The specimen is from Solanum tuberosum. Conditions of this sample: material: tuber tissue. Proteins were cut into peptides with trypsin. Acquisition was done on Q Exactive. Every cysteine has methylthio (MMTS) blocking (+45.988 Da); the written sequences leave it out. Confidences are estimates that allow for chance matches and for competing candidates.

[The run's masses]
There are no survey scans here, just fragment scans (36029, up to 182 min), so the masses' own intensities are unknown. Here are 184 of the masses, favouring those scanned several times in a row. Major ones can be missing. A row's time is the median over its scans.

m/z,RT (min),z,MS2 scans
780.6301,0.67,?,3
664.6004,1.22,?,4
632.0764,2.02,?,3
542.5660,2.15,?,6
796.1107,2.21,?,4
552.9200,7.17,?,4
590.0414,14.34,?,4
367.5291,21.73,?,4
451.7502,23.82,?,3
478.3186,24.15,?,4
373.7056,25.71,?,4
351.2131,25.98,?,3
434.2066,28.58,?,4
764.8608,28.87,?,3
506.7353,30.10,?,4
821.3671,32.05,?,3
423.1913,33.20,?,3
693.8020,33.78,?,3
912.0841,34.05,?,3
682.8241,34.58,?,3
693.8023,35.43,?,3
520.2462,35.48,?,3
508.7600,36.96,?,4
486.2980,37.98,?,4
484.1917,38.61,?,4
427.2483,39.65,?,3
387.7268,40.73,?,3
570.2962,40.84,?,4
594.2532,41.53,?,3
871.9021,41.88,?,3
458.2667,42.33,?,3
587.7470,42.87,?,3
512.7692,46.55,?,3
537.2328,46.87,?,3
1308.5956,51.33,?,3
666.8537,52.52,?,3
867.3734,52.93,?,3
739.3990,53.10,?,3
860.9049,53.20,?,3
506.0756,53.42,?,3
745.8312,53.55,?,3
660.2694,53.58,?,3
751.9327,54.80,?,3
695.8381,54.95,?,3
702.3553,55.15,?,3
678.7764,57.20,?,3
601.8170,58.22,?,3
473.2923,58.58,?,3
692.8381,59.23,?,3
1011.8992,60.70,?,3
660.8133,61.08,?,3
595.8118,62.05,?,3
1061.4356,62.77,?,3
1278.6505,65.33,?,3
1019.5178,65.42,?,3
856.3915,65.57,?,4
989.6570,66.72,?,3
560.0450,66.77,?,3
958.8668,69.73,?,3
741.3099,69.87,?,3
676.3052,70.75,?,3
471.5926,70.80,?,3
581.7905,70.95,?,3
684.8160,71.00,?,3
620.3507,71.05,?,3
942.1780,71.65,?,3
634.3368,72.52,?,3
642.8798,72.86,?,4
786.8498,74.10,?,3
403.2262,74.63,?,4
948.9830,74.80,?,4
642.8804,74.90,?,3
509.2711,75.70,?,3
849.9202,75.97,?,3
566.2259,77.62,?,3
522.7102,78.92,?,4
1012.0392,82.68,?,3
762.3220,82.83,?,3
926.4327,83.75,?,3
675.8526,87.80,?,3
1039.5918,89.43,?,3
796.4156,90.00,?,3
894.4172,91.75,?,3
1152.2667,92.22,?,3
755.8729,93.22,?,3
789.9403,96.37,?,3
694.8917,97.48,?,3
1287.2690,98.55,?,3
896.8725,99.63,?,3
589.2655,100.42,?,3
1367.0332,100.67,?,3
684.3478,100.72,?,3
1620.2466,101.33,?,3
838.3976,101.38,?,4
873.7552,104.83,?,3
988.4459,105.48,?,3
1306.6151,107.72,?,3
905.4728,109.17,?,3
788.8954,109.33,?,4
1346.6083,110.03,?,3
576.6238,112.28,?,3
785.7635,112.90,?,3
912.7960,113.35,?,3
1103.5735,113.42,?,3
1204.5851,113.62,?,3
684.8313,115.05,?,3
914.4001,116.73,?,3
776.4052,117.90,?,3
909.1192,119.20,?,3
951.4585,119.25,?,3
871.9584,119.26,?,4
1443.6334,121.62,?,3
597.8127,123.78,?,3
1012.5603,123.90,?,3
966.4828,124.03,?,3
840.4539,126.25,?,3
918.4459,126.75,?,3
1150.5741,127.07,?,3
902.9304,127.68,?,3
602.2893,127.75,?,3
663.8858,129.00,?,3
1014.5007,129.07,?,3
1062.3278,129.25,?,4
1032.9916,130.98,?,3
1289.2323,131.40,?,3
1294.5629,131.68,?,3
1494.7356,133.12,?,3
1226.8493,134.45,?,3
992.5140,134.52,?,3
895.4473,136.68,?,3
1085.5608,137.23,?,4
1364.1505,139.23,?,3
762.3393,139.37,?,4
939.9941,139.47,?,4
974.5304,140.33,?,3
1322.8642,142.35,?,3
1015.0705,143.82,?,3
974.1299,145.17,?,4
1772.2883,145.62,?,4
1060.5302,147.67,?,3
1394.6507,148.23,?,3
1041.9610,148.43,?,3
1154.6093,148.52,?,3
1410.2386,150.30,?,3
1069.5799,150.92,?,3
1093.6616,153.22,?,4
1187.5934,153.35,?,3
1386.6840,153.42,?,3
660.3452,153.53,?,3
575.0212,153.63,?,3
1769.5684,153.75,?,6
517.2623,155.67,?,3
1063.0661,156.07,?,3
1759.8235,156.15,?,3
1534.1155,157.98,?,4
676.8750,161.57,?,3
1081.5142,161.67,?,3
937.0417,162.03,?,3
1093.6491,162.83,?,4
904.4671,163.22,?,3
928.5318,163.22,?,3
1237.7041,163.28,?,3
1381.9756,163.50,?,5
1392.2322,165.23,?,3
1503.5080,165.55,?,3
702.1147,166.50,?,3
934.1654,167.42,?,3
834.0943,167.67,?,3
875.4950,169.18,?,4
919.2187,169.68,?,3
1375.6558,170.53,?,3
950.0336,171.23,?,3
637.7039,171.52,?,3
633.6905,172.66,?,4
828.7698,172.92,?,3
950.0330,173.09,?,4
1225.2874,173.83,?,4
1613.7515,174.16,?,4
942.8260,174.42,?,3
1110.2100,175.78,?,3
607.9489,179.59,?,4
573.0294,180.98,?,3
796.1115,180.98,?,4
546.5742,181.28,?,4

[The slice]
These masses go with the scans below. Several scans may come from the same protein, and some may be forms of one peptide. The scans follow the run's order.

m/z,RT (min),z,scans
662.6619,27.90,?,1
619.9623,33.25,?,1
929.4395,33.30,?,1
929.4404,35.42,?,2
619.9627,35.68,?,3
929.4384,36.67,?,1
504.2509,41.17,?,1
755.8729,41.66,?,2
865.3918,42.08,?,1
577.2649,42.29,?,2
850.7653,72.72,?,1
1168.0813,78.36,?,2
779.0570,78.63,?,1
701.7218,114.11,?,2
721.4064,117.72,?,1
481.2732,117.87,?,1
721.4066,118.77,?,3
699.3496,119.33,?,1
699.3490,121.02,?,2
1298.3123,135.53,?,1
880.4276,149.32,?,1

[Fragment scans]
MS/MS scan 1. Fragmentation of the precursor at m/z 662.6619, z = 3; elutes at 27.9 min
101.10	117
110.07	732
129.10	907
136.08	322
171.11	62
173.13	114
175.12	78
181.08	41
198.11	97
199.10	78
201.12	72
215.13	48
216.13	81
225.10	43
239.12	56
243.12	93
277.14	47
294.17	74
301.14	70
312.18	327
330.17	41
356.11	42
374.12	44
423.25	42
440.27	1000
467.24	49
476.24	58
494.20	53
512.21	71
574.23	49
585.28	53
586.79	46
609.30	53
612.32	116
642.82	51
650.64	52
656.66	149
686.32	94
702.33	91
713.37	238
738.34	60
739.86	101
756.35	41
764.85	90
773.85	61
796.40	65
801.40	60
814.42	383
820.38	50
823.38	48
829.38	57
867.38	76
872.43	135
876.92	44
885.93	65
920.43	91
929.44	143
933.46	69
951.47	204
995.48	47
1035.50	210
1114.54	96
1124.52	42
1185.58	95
Fragment ions:
440.27 → y3
612.32 → y5
713.37 → y6
814.42 → y7
951.47 → y8
476.24 → y8^2+
1114.54 → y9
1185.58 → y10
642.82 → y11^2+
764.85 → y13^2+
829.38 → y14^2+
885.93 → y15^2+
929.44 → y16^2+
216.13 → b2
702.33 → b6
801.40 → b7
872.43 → b8
1035.50 → b9
586.79 → b10^2+
773.85 → b14^2+
920.43 → b16^2+
129.10 → y1-H2O
423.25 → y3-NH3
796.40 → y7-H2O
933.46 → y8-H2O
467.24 → y8-H2O^2+
756.35 → y13-NH3^2+
820.38 → y14-H2O^2+
876.92 → y15-H2O^2+
199.10 → b2-NH3
656.66 → parent-H2O^3+
171.11 → VA internal
173.13 → SL-CO internal
201.12 → SL internal
239.12 → HT internal
294.17 → HR internal
356.11 → EED-H2O internal
374.12 → EED internal
110.07 → Imm-H
136.08 → Imm-Y
Sequence: KSLEEDVAYHTTGDHRK
P(correct): 0.99
Looks chimeric with: QNYTPEKEKEEYEAAR, charge 3, m/z 662.31; its peaks: y1 175.12, y5 609.30, y6 738.34, y7 867.38, y8 995.48, y9 1124.52

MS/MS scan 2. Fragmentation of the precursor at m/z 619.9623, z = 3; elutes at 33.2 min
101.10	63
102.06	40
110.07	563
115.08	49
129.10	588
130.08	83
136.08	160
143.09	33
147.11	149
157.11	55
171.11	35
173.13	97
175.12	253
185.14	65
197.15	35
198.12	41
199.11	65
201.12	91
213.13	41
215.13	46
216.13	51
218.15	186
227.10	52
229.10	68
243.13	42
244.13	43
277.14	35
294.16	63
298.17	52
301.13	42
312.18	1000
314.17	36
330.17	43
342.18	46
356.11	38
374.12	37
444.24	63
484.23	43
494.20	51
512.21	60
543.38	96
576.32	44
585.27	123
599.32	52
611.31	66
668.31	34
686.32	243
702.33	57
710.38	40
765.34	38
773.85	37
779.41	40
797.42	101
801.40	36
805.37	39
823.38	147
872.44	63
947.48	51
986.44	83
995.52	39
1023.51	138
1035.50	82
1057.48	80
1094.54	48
Relative to scan 1, this peptide measures about 128.10 Da lighter. Shared peaks include scan 1's b6, b7, b8, b9 and b14^2+. Moved by the same mass: scan 1's y3 to 312.18 (y2 here), y5 to 484.23 (y4 here), y6 to 585.27 (y5 here), y7 to 686.32 (y6 here), y8 to 823.38 (y7 here).
Fragment ions:
175.12 → y1
312.18 → y2
484.23 → y4
585.27 → y5
686.32 → y6
823.38 → y7
986.44 → y8
1057.48 → y9
702.33 → b6
801.40 → b7
872.44 → b8
1035.50 → b9
773.85 → b14^2+
294.16 → y2-H2O
668.31 → y6-H2O
805.37 → y7-H2O
198.12 → b2-H2O
171.11 → VA internal
173.13 → SL-CO internal
201.12 → SL internal
301.13 → YH internal
330.17 → SLE internal
356.11 → EED-H2O internal
374.12 → EED internal
110.07 → Imm-H
136.08 → Imm-Y
Sequence: KSLEEDVAYHTTGDHR
P(correct): 0.99

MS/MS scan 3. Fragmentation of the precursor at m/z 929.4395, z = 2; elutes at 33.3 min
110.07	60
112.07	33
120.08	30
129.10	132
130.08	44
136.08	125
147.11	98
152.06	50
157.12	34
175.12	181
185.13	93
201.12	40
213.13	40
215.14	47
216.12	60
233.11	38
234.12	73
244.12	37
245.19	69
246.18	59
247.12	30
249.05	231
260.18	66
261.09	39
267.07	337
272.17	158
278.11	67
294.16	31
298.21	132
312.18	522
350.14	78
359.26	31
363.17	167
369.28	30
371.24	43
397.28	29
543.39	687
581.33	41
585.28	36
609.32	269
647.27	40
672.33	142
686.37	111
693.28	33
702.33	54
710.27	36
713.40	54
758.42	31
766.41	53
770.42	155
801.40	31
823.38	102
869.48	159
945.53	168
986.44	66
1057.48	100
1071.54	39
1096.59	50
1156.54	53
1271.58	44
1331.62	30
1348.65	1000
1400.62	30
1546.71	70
The same neutral mass as scan 2, in a different charge state and at about the same time. Recurring here: that scan's b6, b7, y1, y2, y5, y7, y8 and y9.
Fragment ions:
175.12 → y1
312.18 → y2
585.28 → y5
823.38 → y7
986.44 → y8
1057.48 → y9
1156.54 → y10
1271.58 → y11
1400.62 → y12
702.33 → b6
801.40 → b7
1546.71 → b14
110.07 → Imm-H
136.08 → Imm-Y
Sequence: KSLEEDVAYHTTGDHR
P(correct): 0.99

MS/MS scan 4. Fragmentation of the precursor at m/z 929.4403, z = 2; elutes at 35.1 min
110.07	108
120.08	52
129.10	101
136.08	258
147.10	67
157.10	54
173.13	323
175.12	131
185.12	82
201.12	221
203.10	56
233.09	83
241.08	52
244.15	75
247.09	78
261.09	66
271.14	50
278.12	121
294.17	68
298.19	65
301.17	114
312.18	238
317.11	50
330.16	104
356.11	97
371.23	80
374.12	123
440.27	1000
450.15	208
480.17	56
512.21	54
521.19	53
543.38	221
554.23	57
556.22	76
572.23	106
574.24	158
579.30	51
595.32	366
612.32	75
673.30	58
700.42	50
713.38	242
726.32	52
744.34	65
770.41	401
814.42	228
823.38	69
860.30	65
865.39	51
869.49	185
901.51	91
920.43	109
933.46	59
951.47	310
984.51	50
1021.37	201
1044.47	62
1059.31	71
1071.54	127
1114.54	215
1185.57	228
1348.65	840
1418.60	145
Against scan 1, the neutral mass is about 128.10 Da lighter. The peaks in common include that scan's y3, y5, y7, y8, y9 and y10. Moved by the same mass: that scan's b6 to 574.24 (b5 here), b7 to 673.30 (b6 here), b8 to 744.34 (b7 here).
Fragment ions:
440.27 → y3
612.32 → y5
814.42 → y7
951.47 → y8
1114.54 → y9
1185.57 → y10
201.12 → b2
330.16 → b3
574.24 → b5
673.30 → b6
744.34 → b7
1044.47 → b9
1418.60 → b13
129.10 → y1-H2O
933.46 → y8-H2O
556.22 → b5-H2O
726.32 → b7-H2O
173.13 → a2
920.43 → parent-H2O^2+
294.17 → HR internal
110.07 → Imm-H
136.08 → Imm-Y
Sequence: SLEEDVAYHTTGDHRK
P(correct): 0.99

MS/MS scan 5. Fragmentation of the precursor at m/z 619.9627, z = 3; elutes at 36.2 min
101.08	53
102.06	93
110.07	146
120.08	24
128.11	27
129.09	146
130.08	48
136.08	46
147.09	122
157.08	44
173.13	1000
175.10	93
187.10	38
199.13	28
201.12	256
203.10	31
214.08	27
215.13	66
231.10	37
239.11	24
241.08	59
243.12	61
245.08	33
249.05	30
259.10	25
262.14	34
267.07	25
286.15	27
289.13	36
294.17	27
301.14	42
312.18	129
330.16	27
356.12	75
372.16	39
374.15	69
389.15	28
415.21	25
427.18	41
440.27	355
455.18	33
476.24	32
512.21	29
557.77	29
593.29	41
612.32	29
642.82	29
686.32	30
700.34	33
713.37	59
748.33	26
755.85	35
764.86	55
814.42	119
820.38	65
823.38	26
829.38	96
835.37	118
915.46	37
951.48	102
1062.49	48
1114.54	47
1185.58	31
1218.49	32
The same neutral mass as scan 4, at another charge. Shared peaks include that scan's b2, y3, y5, y7, y8, y9 and y10.
Fragment ions:
440.27 → y3
612.32 → y5
713.37 → y6
814.42 → y7
951.48 → y8
476.24 → y8^2+
1114.54 → y9
557.77 → y9^2+
1185.58 → y10
593.29 → y10^2+
642.82 → y11^2+
700.34 → y12^2+
764.86 → y13^2+
829.38 → y14^2+
201.12 → b2
755.85 → y13-H2O^2+
820.38 → y14-H2O^2+
173.13 → a2
239.11 → HT internal
294.17 → HR internal
372.16 → AYH internal
102.06 → Imm-E
110.07 → Imm-H
136.08 → Imm-Y
Sequence: SLEEDVAYHTTGDHRK
P(correct): 0.99

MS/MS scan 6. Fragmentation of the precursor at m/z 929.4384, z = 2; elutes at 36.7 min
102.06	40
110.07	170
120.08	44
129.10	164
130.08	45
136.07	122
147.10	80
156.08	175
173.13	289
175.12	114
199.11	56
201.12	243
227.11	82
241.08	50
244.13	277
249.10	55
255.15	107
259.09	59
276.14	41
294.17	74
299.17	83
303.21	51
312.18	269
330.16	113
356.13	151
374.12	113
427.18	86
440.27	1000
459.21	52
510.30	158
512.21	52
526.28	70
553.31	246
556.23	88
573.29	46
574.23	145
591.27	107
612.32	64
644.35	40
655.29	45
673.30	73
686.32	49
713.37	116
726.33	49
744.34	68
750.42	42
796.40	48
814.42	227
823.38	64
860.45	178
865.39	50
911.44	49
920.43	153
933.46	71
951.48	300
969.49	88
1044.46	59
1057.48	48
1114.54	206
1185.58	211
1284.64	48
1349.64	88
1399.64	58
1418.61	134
The same precursor as scan 4, but 2 min later. Shared peaks include that scan's b9, b13, y3, y5, y7, y8, y9 and y10.
Fragment ions:
303.21 → y2
440.27 → y3
612.32 → y5
713.37 → y6
814.42 → y7
951.48 → y8
1114.54 → y9
1185.58 → y10
1284.64 → y11
201.12 → b2
330.16 → b3
459.21 → b4
574.23 → b5
673.30 → b6
744.34 → b7
1044.46 → b9
1418.61 → b13
129.10 → y1-H2O
796.40 → y7-H2O
933.46 → y8-H2O
556.23 → b5-H2O
655.29 → b6-H2O
726.33 → b7-H2O
173.13 → a2
920.43 → parent-H2O^2+
241.08 → EE-H2O internal
259.09 → EE internal
294.17 → HR internal
374.12 → EED internal
102.06 → Imm-E
110.07 → Imm-H
136.07 → Imm-Y
Sequence: SLEEDVAYHTTGDHRK
P(correct): 0.99

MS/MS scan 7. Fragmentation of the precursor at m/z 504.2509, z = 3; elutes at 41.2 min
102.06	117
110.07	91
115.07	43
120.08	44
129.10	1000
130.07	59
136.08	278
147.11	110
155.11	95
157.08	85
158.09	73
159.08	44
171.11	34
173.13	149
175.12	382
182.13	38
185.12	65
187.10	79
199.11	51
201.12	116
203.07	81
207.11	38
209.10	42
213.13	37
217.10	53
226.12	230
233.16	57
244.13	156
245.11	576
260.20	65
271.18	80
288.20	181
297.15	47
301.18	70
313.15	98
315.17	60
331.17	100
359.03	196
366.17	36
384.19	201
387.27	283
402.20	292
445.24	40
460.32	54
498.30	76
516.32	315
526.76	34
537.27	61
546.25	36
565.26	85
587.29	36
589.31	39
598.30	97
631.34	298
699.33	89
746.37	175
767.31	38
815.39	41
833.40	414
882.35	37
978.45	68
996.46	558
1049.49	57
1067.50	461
Fragment ions:
288.20 → y2
387.27 → y3
516.32 → y4
631.34 → y5
746.37 → y6
833.40 → y7
996.46 → y8
1067.50 → y9
598.30 → y10^2+
699.33 → y12^2+
158.09 → y1-NH3
271.18 → y2-NH3
498.30 → y4-H2O
815.39 → y7-H2O
978.45 → y8-H2O
1049.49 → y9-H2O
173.13 → a2
244.13 → DK internal
315.17 → DKA internal
402.20 → SDKA internal
136.08 → Imm-Y
Sequence: ISDKAYSDDEVIR
P(correct): 0.99

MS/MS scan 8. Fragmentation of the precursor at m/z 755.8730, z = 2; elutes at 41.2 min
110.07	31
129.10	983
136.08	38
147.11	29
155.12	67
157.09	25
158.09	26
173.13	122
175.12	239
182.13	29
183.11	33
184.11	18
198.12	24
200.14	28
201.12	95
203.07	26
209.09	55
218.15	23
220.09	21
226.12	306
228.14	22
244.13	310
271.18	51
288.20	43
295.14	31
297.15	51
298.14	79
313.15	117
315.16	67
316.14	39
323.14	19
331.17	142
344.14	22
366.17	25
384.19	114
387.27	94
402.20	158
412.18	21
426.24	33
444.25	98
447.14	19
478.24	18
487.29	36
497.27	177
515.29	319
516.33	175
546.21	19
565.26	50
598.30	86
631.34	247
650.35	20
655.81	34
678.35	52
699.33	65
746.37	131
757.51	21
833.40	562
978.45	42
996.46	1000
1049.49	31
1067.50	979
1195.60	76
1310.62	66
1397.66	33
Same neutral mass as scan 7, at another charge and at about the same time. The peaks in common include that scan's y3, y5, y6, y7, y8, y9, y10^2+ and y12^2+.
Fragment ions:
175.12 → y1
288.20 → y2
387.27 → y3
631.34 → y5
746.37 → y6
833.40 → y7
996.46 → y8
1067.50 → y9
1195.60 → y10
598.30 → y10^2+
1310.62 → y11
655.81 → y11^2+
1397.66 → y12
699.33 → y12^2+
201.12 → b2
444.25 → b4
678.35 → b6
158.09 → y1-NH3
271.18 → y2-NH3
978.45 → y8-H2O
1049.49 → y9-H2O
183.11 → b2-H2O
298.14 → b3-H2O
426.24 → b4-H2O
497.27 → b5-H2O
331.17 → b6-NH3^2+
173.13 → a2
650.35 → a6
200.14 → KA internal
203.07 → SD internal
244.13 → DK internal
315.16 → DKA internal
402.20 → SDKA internal
447.14 → SDDE internal
136.08 → Imm-Y
Sequence: ISDKAYSDDEVIR
P(correct): 0.99

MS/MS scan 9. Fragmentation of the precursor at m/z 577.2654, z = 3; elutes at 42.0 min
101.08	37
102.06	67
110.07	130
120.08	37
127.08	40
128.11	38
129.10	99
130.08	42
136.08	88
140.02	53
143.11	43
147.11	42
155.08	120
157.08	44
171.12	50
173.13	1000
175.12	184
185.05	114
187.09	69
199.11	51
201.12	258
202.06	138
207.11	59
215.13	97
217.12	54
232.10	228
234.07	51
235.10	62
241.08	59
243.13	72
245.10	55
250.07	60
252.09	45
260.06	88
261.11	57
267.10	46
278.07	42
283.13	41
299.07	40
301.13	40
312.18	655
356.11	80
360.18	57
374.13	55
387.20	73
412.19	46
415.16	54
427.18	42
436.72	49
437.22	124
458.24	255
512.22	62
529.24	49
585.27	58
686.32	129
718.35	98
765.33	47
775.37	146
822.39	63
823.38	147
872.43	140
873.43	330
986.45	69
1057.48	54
Compared with scan 6, the neutral mass is about 128.09 Da lighter. Moved by the same mass: scan 6's y3 to 312.18 (y2 here), y6 to 585.27 (y5 here), y7 to 686.32 (y6 here), y8 to 823.38 (y7 here), y9 to 986.45 (y8 here).
Fragment ions:
175.12 → y1
312.18 → y2
585.27 → y5
686.32 → y6
823.38 → y7
412.19 → y7^2+
986.45 → y8
1057.48 → y9
529.24 → y9^2+
765.33 → y13^2+
173.13 → a2
110.07 → Imm-H
136.08 → Imm-Y
Sequence: SLEEDVAYHTTGDHR
P(correct): 0.99

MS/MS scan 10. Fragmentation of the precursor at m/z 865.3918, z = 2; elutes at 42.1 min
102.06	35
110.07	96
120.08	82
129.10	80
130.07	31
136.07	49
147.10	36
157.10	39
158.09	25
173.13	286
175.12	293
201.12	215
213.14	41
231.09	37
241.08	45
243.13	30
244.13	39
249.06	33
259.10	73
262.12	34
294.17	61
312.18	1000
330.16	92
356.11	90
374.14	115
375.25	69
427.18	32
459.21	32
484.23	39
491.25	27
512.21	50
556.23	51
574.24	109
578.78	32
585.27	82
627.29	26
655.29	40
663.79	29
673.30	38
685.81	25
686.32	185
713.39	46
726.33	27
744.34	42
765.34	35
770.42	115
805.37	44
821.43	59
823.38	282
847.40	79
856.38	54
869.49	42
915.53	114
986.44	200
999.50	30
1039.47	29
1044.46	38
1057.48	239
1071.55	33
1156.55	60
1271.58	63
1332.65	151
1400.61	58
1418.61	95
The same neutral mass as scan 9, in a different charge state and at about the same time. The peaks in common include that scan's y1, y2, y5, y6, y7, y8, y9 and y13^2+.
Fragment ions:
175.12 → y1
312.18 → y2
484.23 → y4
585.27 → y5
686.32 → y6
823.38 → y7
986.44 → y8
1057.48 → y9
1156.55 → y10
578.78 → y10^2+
1271.58 → y11
1400.61 → y12
765.34 → y13^2+
201.12 → b2
330.16 → b3
459.21 → b4
574.24 → b5
673.30 → b6
744.34 → b7
1044.46 → b9
1418.61 → b13
158.09 → y1-NH3
294.17 → y2-H2O
805.37 → y7-H2O
1039.47 → y9-H2O
627.29 → y11-H2O^2+
556.23 → b5-H2O
655.29 → b6-H2O
726.33 → b7-H2O
173.13 → a2
856.38 → parent-H2O^2+
102.06 → Imm-E
110.07 → Imm-H
136.07 → Imm-Y
Sequence: SLEEDVAYHTTGDHR
P(correct): 0.99

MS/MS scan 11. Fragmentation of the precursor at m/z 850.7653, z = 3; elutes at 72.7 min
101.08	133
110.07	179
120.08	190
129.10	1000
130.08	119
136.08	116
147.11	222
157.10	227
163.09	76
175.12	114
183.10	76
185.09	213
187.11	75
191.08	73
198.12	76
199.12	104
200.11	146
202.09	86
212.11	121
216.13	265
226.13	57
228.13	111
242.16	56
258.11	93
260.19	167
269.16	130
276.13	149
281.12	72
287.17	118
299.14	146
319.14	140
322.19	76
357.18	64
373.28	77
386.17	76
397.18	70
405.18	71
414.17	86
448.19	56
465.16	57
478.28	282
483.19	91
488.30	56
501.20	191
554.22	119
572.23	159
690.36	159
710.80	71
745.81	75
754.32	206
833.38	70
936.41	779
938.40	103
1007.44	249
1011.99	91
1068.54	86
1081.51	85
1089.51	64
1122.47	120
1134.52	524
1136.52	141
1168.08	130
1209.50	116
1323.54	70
Fragment ions:
147.11 → y1
260.19 → y2
373.28 → y3
488.30 → y4
1081.51 → y9
1011.99 → y17^2+
1068.54 → y18^2+
1168.08 → y20^2+
216.13 → b2
287.17 → b3
1089.51 → b19^2+
129.10 → y1-H2O
269.16 → b3-H2O
199.12 → b4-H2O^2+
110.07 → Imm-H
136.08 → Imm-Y
Sequence: SKAQLNATLNHYKDEYGEDILK
P(correct): 0.90

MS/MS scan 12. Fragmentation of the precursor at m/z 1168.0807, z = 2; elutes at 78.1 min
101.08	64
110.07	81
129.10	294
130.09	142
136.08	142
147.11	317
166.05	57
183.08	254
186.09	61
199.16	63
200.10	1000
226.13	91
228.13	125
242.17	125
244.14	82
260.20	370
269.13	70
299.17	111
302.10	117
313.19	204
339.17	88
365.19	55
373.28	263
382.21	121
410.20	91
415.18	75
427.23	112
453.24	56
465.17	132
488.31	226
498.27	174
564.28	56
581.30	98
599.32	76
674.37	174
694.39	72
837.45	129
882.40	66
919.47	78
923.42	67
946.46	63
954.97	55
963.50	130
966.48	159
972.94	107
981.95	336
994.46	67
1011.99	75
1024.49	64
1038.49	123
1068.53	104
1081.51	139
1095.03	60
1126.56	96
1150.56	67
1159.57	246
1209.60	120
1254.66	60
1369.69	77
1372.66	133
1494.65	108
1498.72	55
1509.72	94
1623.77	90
Against scan 11, the neutral mass is about 215.13 Da lighter. Recurring here: scan 11's y1, y2, y3, y4, y9, y17^2+ and y18^2+. Moved by the same mass, divided by the ion's charge: that scan's b19^2+ to 981.95 (b17^2+ here).
Fragment ions:
147.11 → y1
260.20 → y2
373.28 → y3
488.31 → y4
674.37 → y6
966.48 → y8
1081.51 → y9
1209.60 → y10
1372.66 → y11
1509.72 → y12
1623.77 → y13
954.97 → y16^2+
1011.99 → y17^2+
1068.53 → y18^2+
200.10 → b2
313.19 → b3
427.23 → b4
498.27 → b5
599.32 → b6
963.50 → b9
1126.56 → b10
1254.66 → b11
1369.69 → b12
1498.72 → b13
981.95 → b17^2+
1038.49 → b18^2+
1095.03 → b19^2+
130.09 → y1-NH3
183.08 → b2-NH3
410.20 → b4-NH3
581.30 → b6-H2O
694.39 → b7-H2O
972.94 → b17-H2O^2+
1159.57 → parent-NH3^2+
186.09 → NA internal
228.13 → LN internal
302.10 → GED internal
465.17 → DEYG internal
110.07 → Imm-H
136.08 → Imm-Y
Sequence: AQLNATLNHYKDEYGEDILK
P(correct): 0.99

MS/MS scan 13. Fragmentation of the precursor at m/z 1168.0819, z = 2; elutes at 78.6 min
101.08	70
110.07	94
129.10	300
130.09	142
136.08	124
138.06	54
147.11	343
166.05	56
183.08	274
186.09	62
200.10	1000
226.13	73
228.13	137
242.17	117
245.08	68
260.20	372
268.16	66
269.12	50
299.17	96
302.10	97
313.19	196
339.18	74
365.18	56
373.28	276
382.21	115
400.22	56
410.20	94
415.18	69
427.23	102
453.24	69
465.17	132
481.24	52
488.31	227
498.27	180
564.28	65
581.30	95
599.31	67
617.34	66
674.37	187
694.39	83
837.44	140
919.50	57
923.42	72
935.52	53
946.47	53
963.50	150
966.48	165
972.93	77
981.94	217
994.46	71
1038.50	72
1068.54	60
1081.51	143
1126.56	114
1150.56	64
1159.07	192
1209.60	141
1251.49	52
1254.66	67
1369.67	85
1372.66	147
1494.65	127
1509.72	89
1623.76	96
Same precursor as scan 12. The peaks in common include that scan's y6, y8, y9, y10, y11, y12, y13 and y18^2+.
Fragment ions:
147.11 → y1
260.20 → y2
373.28 → y3
488.31 → y4
674.37 → y6
837.44 → y7
966.48 → y8
1081.51 → y9
1209.60 → y10
1372.66 → y11
1509.72 → y12
1623.76 → y13
1068.54 → y18^2+
200.10 → b2
313.19 → b3
427.23 → b4
498.27 → b5
599.31 → b6
963.50 → b9
1126.56 → b10
1254.66 → b11
1369.67 → b12
981.94 → b17^2+
129.10 → y1-H2O
130.09 → y1-NH3
410.20 → b4-NH3
481.24 → b5-NH3
581.30 → b6-H2O
694.39 → b7-H2O
946.47 → b9-NH3
1159.07 → parent-H2O^2+
186.09 → NA internal
228.13 → LN internal
299.17 → LNA internal
302.10 → GED internal
400.22 → LNAT internal
415.18 → GEDI internal
110.07 → Imm-H
136.08 → Imm-Y
Sequence: AQLNATLNHYKDEYGEDILK
P(correct): 0.99

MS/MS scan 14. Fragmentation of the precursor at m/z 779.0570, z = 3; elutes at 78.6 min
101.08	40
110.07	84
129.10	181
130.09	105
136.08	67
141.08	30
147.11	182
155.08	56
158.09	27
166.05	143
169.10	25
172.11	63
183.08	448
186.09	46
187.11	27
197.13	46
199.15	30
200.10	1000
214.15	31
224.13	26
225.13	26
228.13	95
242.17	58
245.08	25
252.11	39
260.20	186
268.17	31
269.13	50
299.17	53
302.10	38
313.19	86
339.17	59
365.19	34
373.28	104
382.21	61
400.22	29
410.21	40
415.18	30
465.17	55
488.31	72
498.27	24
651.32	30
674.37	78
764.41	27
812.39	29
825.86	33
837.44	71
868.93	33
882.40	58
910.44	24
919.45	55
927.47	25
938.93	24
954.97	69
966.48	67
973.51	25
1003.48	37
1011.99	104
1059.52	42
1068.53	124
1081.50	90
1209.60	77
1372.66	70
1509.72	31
Same neutral mass as scan 13, in a different charge state and at about the same time. Recurring here: that scan's y4, y6, y8, y9, y10, y11, y12 and y18^2+.
Fragment ions:
147.11 → y1
260.20 → y2
373.28 → y3
488.31 → y4
674.37 → y6
966.48 → y8
1081.50 → y9
1209.60 → y10
1372.66 → y11
1509.72 → y12
812.39 → y13^2+
868.93 → y14^2+
919.45 → y15^2+
954.97 → y16^2+
1011.99 → y17^2+
1068.53 → y18^2+
200.10 → b2
313.19 → b3
498.27 → b5
130.09 → y1-NH3
910.44 → y15-H2O^2+
1003.48 → y17-NH3^2+
1059.52 → y18-H2O^2+
183.08 → b2-NH3
410.21 → b4-NH3
172.11 → a2
228.13 → LN internal
299.17 → LNA internal
400.22 → LNAT internal
110.07 → Imm-H
136.08 → Imm-Y
Sequence: AQLNATLNHYKDEYGEDILK
P(correct): 0.99

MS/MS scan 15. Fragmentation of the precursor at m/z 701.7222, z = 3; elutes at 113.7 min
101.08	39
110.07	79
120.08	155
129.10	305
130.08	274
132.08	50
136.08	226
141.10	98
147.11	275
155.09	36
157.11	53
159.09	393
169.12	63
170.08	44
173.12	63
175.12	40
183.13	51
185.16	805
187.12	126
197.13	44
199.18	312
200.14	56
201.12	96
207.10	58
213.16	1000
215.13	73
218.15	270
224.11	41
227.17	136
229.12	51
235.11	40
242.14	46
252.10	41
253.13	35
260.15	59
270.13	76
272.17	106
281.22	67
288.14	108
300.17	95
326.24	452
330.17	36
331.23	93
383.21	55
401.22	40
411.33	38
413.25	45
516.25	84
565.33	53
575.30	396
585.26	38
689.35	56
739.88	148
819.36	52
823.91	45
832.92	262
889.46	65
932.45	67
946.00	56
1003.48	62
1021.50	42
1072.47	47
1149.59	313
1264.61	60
Fragment ions:
147.11 → y1
218.15 → y2
565.33 → y5
1149.59 → y10
575.30 → y10^2+
1264.61 → y11
689.35 → y12^2+
739.88 → y13^2+
832.92 → y14^2+
889.46 → y15^2+
946.00 → y16^2+
213.16 → b2
326.24 → b3
129.10 → y1-H2O
200.14 → y2-H2O
201.12 → y2-NH3
823.91 → y14-H2O^2+
185.16 → a2
229.12 → LD internal
235.11 → AY internal
272.17 → IW-CO internal
288.14 → WT internal
300.17 → IW internal
330.17 → TLD internal
383.21 → IWT-H2O internal
401.22 → IWT internal
413.25 → LIW internal
516.25 → WTLD internal
585.26 → PSERD internal
136.08 → Imm-Y
159.09 → Imm-W
Sequence: LVLIWTLDPSERDAYLAK
P(correct): 0.99

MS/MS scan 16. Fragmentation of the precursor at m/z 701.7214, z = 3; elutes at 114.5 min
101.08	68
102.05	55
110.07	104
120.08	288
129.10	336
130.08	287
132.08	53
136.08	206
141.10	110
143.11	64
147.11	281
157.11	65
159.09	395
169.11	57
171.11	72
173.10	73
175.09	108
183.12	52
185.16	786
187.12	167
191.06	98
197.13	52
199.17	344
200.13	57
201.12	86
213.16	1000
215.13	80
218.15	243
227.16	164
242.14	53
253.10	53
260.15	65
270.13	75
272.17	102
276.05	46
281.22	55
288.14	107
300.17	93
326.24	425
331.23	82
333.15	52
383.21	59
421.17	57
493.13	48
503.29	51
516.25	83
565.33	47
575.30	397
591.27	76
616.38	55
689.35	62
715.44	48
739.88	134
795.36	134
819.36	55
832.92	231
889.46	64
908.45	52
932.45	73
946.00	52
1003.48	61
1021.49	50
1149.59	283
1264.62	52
The same precursor as scan 15. Shared peaks include that scan's y10, y10^2+, y11, y12^2+, y13^2+, y14^2+, y15^2+ and y16^2+.
Fragment ions:
147.11 → y1
218.15 → y2
565.33 → y5
1149.59 → y10
575.30 → y10^2+
1264.62 → y11
689.35 → y12^2+
739.88 → y13^2+
832.92 → y14^2+
889.46 → y15^2+
946.00 → y16^2+
213.16 → b2
326.24 → b3
201.12 → y2-NH3
185.16 → a2
102.05 → Imm-E
136.08 → Imm-Y
159.09 → Imm-W
Sequence: LVLIWTLDPSERDAYLAK
P(correct): 0.99

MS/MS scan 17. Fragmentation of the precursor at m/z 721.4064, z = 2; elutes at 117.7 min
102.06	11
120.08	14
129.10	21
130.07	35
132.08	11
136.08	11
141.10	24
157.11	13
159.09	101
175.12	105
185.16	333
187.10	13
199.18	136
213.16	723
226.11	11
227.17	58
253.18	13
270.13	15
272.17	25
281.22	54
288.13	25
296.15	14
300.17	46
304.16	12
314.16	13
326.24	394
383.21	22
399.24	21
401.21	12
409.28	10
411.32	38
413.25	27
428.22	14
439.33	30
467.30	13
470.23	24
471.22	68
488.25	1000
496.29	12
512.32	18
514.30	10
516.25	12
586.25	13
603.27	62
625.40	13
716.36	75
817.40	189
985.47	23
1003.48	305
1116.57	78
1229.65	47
Compared with scan 16, the neutral mass is about 661.34 Da lighter. Recurring here: that scan's b2 and b3. Shifted by that mass: that scan's y10 to 488.25 (y4 here), y11 to 603.27 (y5 here).
Fragment ions:
175.12 → y1
304.16 → y2
488.25 → y4
603.27 → y5
716.36 → y6
817.40 → y7
1003.48 → y8
1116.57 → y9
1229.65 → y10
213.16 → b2
326.24 → b3
439.33 → b4
625.40 → b5
470.23 → y4-H2O
471.22 → y4-NH3
586.25 → y5-NH3
985.47 → y8-H2O
185.16 → a2
272.17 → IW-CO internal
288.13 → WT internal
300.17 → IW internal
413.25 → LIW internal
512.32 → VLIW internal
514.30 → LIWT internal
516.25 → WTLD internal
102.06 → Imm-E
159.09 → Imm-W
Sequence: LVLIWTLDPSER
P(correct): 0.99

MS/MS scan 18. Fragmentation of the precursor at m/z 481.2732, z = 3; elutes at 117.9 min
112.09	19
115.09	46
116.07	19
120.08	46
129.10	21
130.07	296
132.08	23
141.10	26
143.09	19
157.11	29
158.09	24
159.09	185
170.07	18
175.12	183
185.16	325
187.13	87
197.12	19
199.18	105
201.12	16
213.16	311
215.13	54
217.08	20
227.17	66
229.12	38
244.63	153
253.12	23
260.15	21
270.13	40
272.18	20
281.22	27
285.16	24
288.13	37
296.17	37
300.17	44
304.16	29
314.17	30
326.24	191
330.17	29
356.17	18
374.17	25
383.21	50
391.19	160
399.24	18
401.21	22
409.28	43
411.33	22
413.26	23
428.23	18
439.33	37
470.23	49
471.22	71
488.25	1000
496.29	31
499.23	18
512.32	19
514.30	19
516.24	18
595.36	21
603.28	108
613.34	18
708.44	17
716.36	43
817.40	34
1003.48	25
Same neutral mass as scan 17, at another charge and at about the same time. The peaks in common include that scan's b4, y1, y2, y4, y5, y6, y7 and y8.
Fragment ions:
175.12 → y1
304.16 → y2
391.19 → y3
488.25 → y4
244.63 → y4^2+
603.28 → y5
716.36 → y6
817.40 → y7
1003.48 → y8
213.16 → b2
326.24 → b3
439.33 → b4
157.11 → y1-H2O
158.09 → y1-NH3
374.17 → y3-NH3
470.23 → y4-H2O
471.22 → y4-NH3
708.44 → b6-H2O
411.33 → a4
229.12 → LD internal
272.18 → IW-CO internal
288.13 → WT internal
300.17 → IW internal
330.17 → TLD internal
413.26 → LIW internal
512.32 → VLIW internal
514.30 → LIWT internal
516.24 → WTLD internal
112.09 → Imm-R-NH3
159.09 → Imm-W
Sequence: LVLIWTLDPSER
P(correct): 0.99

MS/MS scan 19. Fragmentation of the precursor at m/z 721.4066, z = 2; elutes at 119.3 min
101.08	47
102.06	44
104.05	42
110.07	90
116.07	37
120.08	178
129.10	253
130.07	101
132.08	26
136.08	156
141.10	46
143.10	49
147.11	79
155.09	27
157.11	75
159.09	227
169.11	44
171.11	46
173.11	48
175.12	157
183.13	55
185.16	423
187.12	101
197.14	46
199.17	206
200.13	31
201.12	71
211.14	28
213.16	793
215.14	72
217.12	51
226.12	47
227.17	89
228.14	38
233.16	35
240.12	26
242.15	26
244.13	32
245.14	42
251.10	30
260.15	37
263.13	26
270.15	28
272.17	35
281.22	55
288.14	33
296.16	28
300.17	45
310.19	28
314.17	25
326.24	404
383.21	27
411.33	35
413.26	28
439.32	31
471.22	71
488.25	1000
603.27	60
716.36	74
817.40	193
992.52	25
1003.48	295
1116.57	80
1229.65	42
Same precursor as scan 17, but 2 min later. The peaks in common include that scan's y1, y4, y5, y6, y7, y8, y9 and y10.
Fragment ions:
175.12 → y1
488.25 → y4
603.27 → y5
716.36 → y6
817.40 → y7
1003.48 → y8
1116.57 → y9
1229.65 → y10
213.16 → b2
326.24 → b3
471.22 → y4-NH3
300.17 → IW internal
413.26 → LIW internal
159.09 → Imm-W
Sequence: LVLIWTLDPSER
P(correct): 0.99

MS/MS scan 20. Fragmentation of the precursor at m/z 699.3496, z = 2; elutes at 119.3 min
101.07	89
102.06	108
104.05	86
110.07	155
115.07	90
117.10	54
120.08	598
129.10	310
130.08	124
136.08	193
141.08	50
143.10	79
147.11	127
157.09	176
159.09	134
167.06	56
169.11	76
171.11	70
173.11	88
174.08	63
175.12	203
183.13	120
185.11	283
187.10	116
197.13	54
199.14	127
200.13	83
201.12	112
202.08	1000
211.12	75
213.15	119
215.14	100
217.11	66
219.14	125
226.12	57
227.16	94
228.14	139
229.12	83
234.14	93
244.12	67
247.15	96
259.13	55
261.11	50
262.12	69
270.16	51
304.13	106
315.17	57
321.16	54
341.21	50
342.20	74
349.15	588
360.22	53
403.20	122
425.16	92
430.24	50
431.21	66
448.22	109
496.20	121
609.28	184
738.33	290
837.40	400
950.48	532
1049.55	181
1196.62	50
Fragment ions:
175.12 → y1
425.16 → y3
496.20 → y4
609.28 → y5
738.33 → y6
837.40 → y7
950.48 → y8
1049.55 → y9
1196.62 → y10
202.08 → b2
349.15 → b3
448.22 → b4
174.08 → a2
321.16 → a3
229.12 → VE internal
247.15 → FV internal
262.12 → NF internal
342.20 → LVE internal
102.06 → Imm-E
120.08 → Imm-F
Sequence: SNFVLVEIACTR
P(correct): 0.99

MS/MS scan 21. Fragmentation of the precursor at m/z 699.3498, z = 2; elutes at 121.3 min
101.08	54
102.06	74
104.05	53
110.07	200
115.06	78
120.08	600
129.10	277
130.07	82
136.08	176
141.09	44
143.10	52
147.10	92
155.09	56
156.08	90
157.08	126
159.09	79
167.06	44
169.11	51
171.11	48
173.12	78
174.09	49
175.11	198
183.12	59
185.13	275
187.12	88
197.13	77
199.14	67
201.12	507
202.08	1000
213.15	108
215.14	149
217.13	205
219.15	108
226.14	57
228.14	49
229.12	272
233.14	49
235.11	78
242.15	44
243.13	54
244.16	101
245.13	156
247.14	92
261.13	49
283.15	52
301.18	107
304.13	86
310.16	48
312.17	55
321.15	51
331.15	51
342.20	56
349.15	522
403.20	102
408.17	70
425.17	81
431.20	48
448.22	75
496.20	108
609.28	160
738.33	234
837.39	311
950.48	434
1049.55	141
The same precursor as scan 20, but 2 min later. Shared peaks include scan 20's b4, y3, y4, y5, y6, y7, y8 and y9.
Fragment ions:
425.17 → y3
496.20 → y4
609.28 → y5
738.33 → y6
837.39 → y7
950.48 → y8
1049.55 → y9
202.08 → b2
349.15 → b3
448.22 → b4
431.20 → b4-NH3
174.09 → a2
321.15 → a3
185.13 → IA internal
243.13 → EI internal
247.14 → FV internal
342.20 → LVE internal
102.06 → Imm-E
120.08 → Imm-F
Sequence: SNFVLVEIACTR
P(correct): 0.99

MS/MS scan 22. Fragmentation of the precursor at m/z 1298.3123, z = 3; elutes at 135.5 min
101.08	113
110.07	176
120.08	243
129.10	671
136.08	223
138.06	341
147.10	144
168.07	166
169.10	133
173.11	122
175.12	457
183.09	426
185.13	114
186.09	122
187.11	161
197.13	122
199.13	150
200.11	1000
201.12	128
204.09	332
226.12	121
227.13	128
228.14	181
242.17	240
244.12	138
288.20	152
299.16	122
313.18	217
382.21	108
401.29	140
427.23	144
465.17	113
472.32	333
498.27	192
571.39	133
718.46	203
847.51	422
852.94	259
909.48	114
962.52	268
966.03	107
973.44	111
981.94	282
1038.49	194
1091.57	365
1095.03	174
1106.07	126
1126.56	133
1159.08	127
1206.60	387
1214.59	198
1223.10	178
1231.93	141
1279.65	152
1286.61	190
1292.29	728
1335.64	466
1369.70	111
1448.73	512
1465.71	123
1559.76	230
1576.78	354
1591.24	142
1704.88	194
Against scan 13, this peptide measures about 1557.77 Da heavier. Recurring here: scan 13's b2, b3, b4, b5, b10, b12 and b17^2+. Moved by the same mass: scan 13's y1 to 1704.88 (y14 here).
Fragment ions:
288.20 → y2
401.29 → y3
472.32 → y4
718.46 → y6
847.51 → y7
962.52 → y8
1091.57 → y9
1206.60 → y10
1335.64 → y11
1448.73 → y12
1576.78 → y13
1704.88 → y14
852.94 → y14^2+
909.48 → y15^2+
966.03 → y16^2+
1465.71 → y24^2+
200.11 → b2
313.18 → b3
427.23 → b4
498.27 → b5
1126.56 → b10
1369.70 → b12
981.94 → b17^2+
1038.49 → b18^2+
1095.03 → b19^2+
1159.08 → b20^2+
1223.10 → b21^2+
1279.65 → b22^2+
1559.76 → y13-NH3
973.44 → b17-NH3^2+
1214.59 → b21-NH3^2+
228.14 → LN internal
110.07 → Imm-H
120.08 → Imm-F
136.08 → Imm-Y
Sequence: AQLNATLNHYKDEYGEDILKQLEDEDEFVALLR
P(correct): 0.99

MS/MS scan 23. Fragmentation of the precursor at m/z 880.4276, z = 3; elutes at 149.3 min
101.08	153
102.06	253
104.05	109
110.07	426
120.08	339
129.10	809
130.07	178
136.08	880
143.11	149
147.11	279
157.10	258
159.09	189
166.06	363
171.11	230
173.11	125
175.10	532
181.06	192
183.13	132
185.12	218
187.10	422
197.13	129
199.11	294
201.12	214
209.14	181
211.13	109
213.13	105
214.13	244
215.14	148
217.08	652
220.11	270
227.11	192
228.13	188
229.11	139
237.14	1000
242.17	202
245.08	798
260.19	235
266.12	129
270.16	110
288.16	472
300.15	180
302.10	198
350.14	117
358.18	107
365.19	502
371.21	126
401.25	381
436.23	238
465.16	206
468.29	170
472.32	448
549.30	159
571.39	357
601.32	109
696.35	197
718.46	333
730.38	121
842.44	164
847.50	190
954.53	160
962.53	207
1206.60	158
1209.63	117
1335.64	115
Relative to scan 22, this peptide measures about 1253.65 Da lighter. The peaks in common include that scan's y4, y6, y7, y8, y10 and y11.
Fragment ions:
472.32 → y4
571.39 → y5
718.46 → y6
847.50 → y7
962.53 → y8
1206.60 → y10
1335.64 → y11
245.08 → b2
465.16 → b4
217.08 → a2
302.10 → GED internal
350.14 → EYG internal
102.06 → Imm-E
120.08 → Imm-F
136.08 → Imm-Y
Sequence: DEYGEDILKQLEDEDEFVALLR
P(correct): 0.90

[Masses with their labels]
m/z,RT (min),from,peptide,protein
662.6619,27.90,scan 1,KSLEEDVAYHTTGDHRK,Annexin (A0ABQ7V4Z9)
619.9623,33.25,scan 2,KSLEEDVAYHTTGDHR,Annexin (A0ABQ7V4Z9)
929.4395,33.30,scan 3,KSLEEDVAYHTTGDHR,Annexin (A0ABQ7V4Z9)
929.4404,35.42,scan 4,SLEEDVAYHTTGDHRK,Annexin (A0ABQ7V4Z9)
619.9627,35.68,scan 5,SLEEDVAYHTTGDHRK,Annexin (A0ABQ7V4Z9)
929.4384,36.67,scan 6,SLEEDVAYHTTGDHRK,Annexin (A0ABQ7V4Z9)
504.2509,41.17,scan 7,ISDKAYSDDEVIR,Annexin (A0ABQ7V4Z9)
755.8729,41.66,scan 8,ISDKAYSDDEVIR,Annexin (A0ABQ7V4Z9)
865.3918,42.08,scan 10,SLEEDVAYHTTGDHR,Annexin (A0ABQ7V4Z9)
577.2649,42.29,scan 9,SLEEDVAYHTTGDHR,Annexin (A0ABQ7V4Z9)
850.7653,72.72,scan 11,SKAQLNATLNHYKDEYGEDILK,Annexin (A0ABQ7V4Z9)
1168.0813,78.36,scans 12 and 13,AQLNATLNHYKDEYGEDILK,Annexin (A0ABQ7V4Z9)
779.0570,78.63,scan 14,AQLNATLNHYKDEYGEDILK,Annexin (A0ABQ7V4Z9)
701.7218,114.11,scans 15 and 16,LVLIWTLDPSERDAYLAK,Annexin (A0ABQ7V4Z9)
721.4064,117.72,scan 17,LVLIWTLDPSER,Annexin (A0ABQ7V4Z9)
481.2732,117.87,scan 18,LVLIWTLDPSER,Annexin (A0ABQ7V4Z9)
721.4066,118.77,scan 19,LVLIWTLDPSER,Annexin (A0ABQ7V4Z9)
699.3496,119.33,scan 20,SNFVLVEIACTR,Annexin (A0ABQ7V4Z9)
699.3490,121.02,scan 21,SNFVLVEIACTR,Annexin (A0ABQ7V4Z9)
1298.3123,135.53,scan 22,AQLNATLNHYKDEYGEDILKQLEDEDEFVALLR,Annexin (A0ABQ7V4Z9)
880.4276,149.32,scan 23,DEYGEDILKQLEDEDEFVALLR,Annexin (A0ABQ7V4Z9)

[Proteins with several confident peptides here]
- Scans 1, 2, 3, 4, 5, 6, 7, 8, 9, 10, 11, 12, 13, 14, 15, 16, 17, 18, 19, 20, 21, 22 and 23: 12 peptides of Annexin (KY290_022281, A0ABQ7V4Z9). These scans cover residues 76-93, 102-113, 131-147, 179-191 and 197-231 of its 314 residues.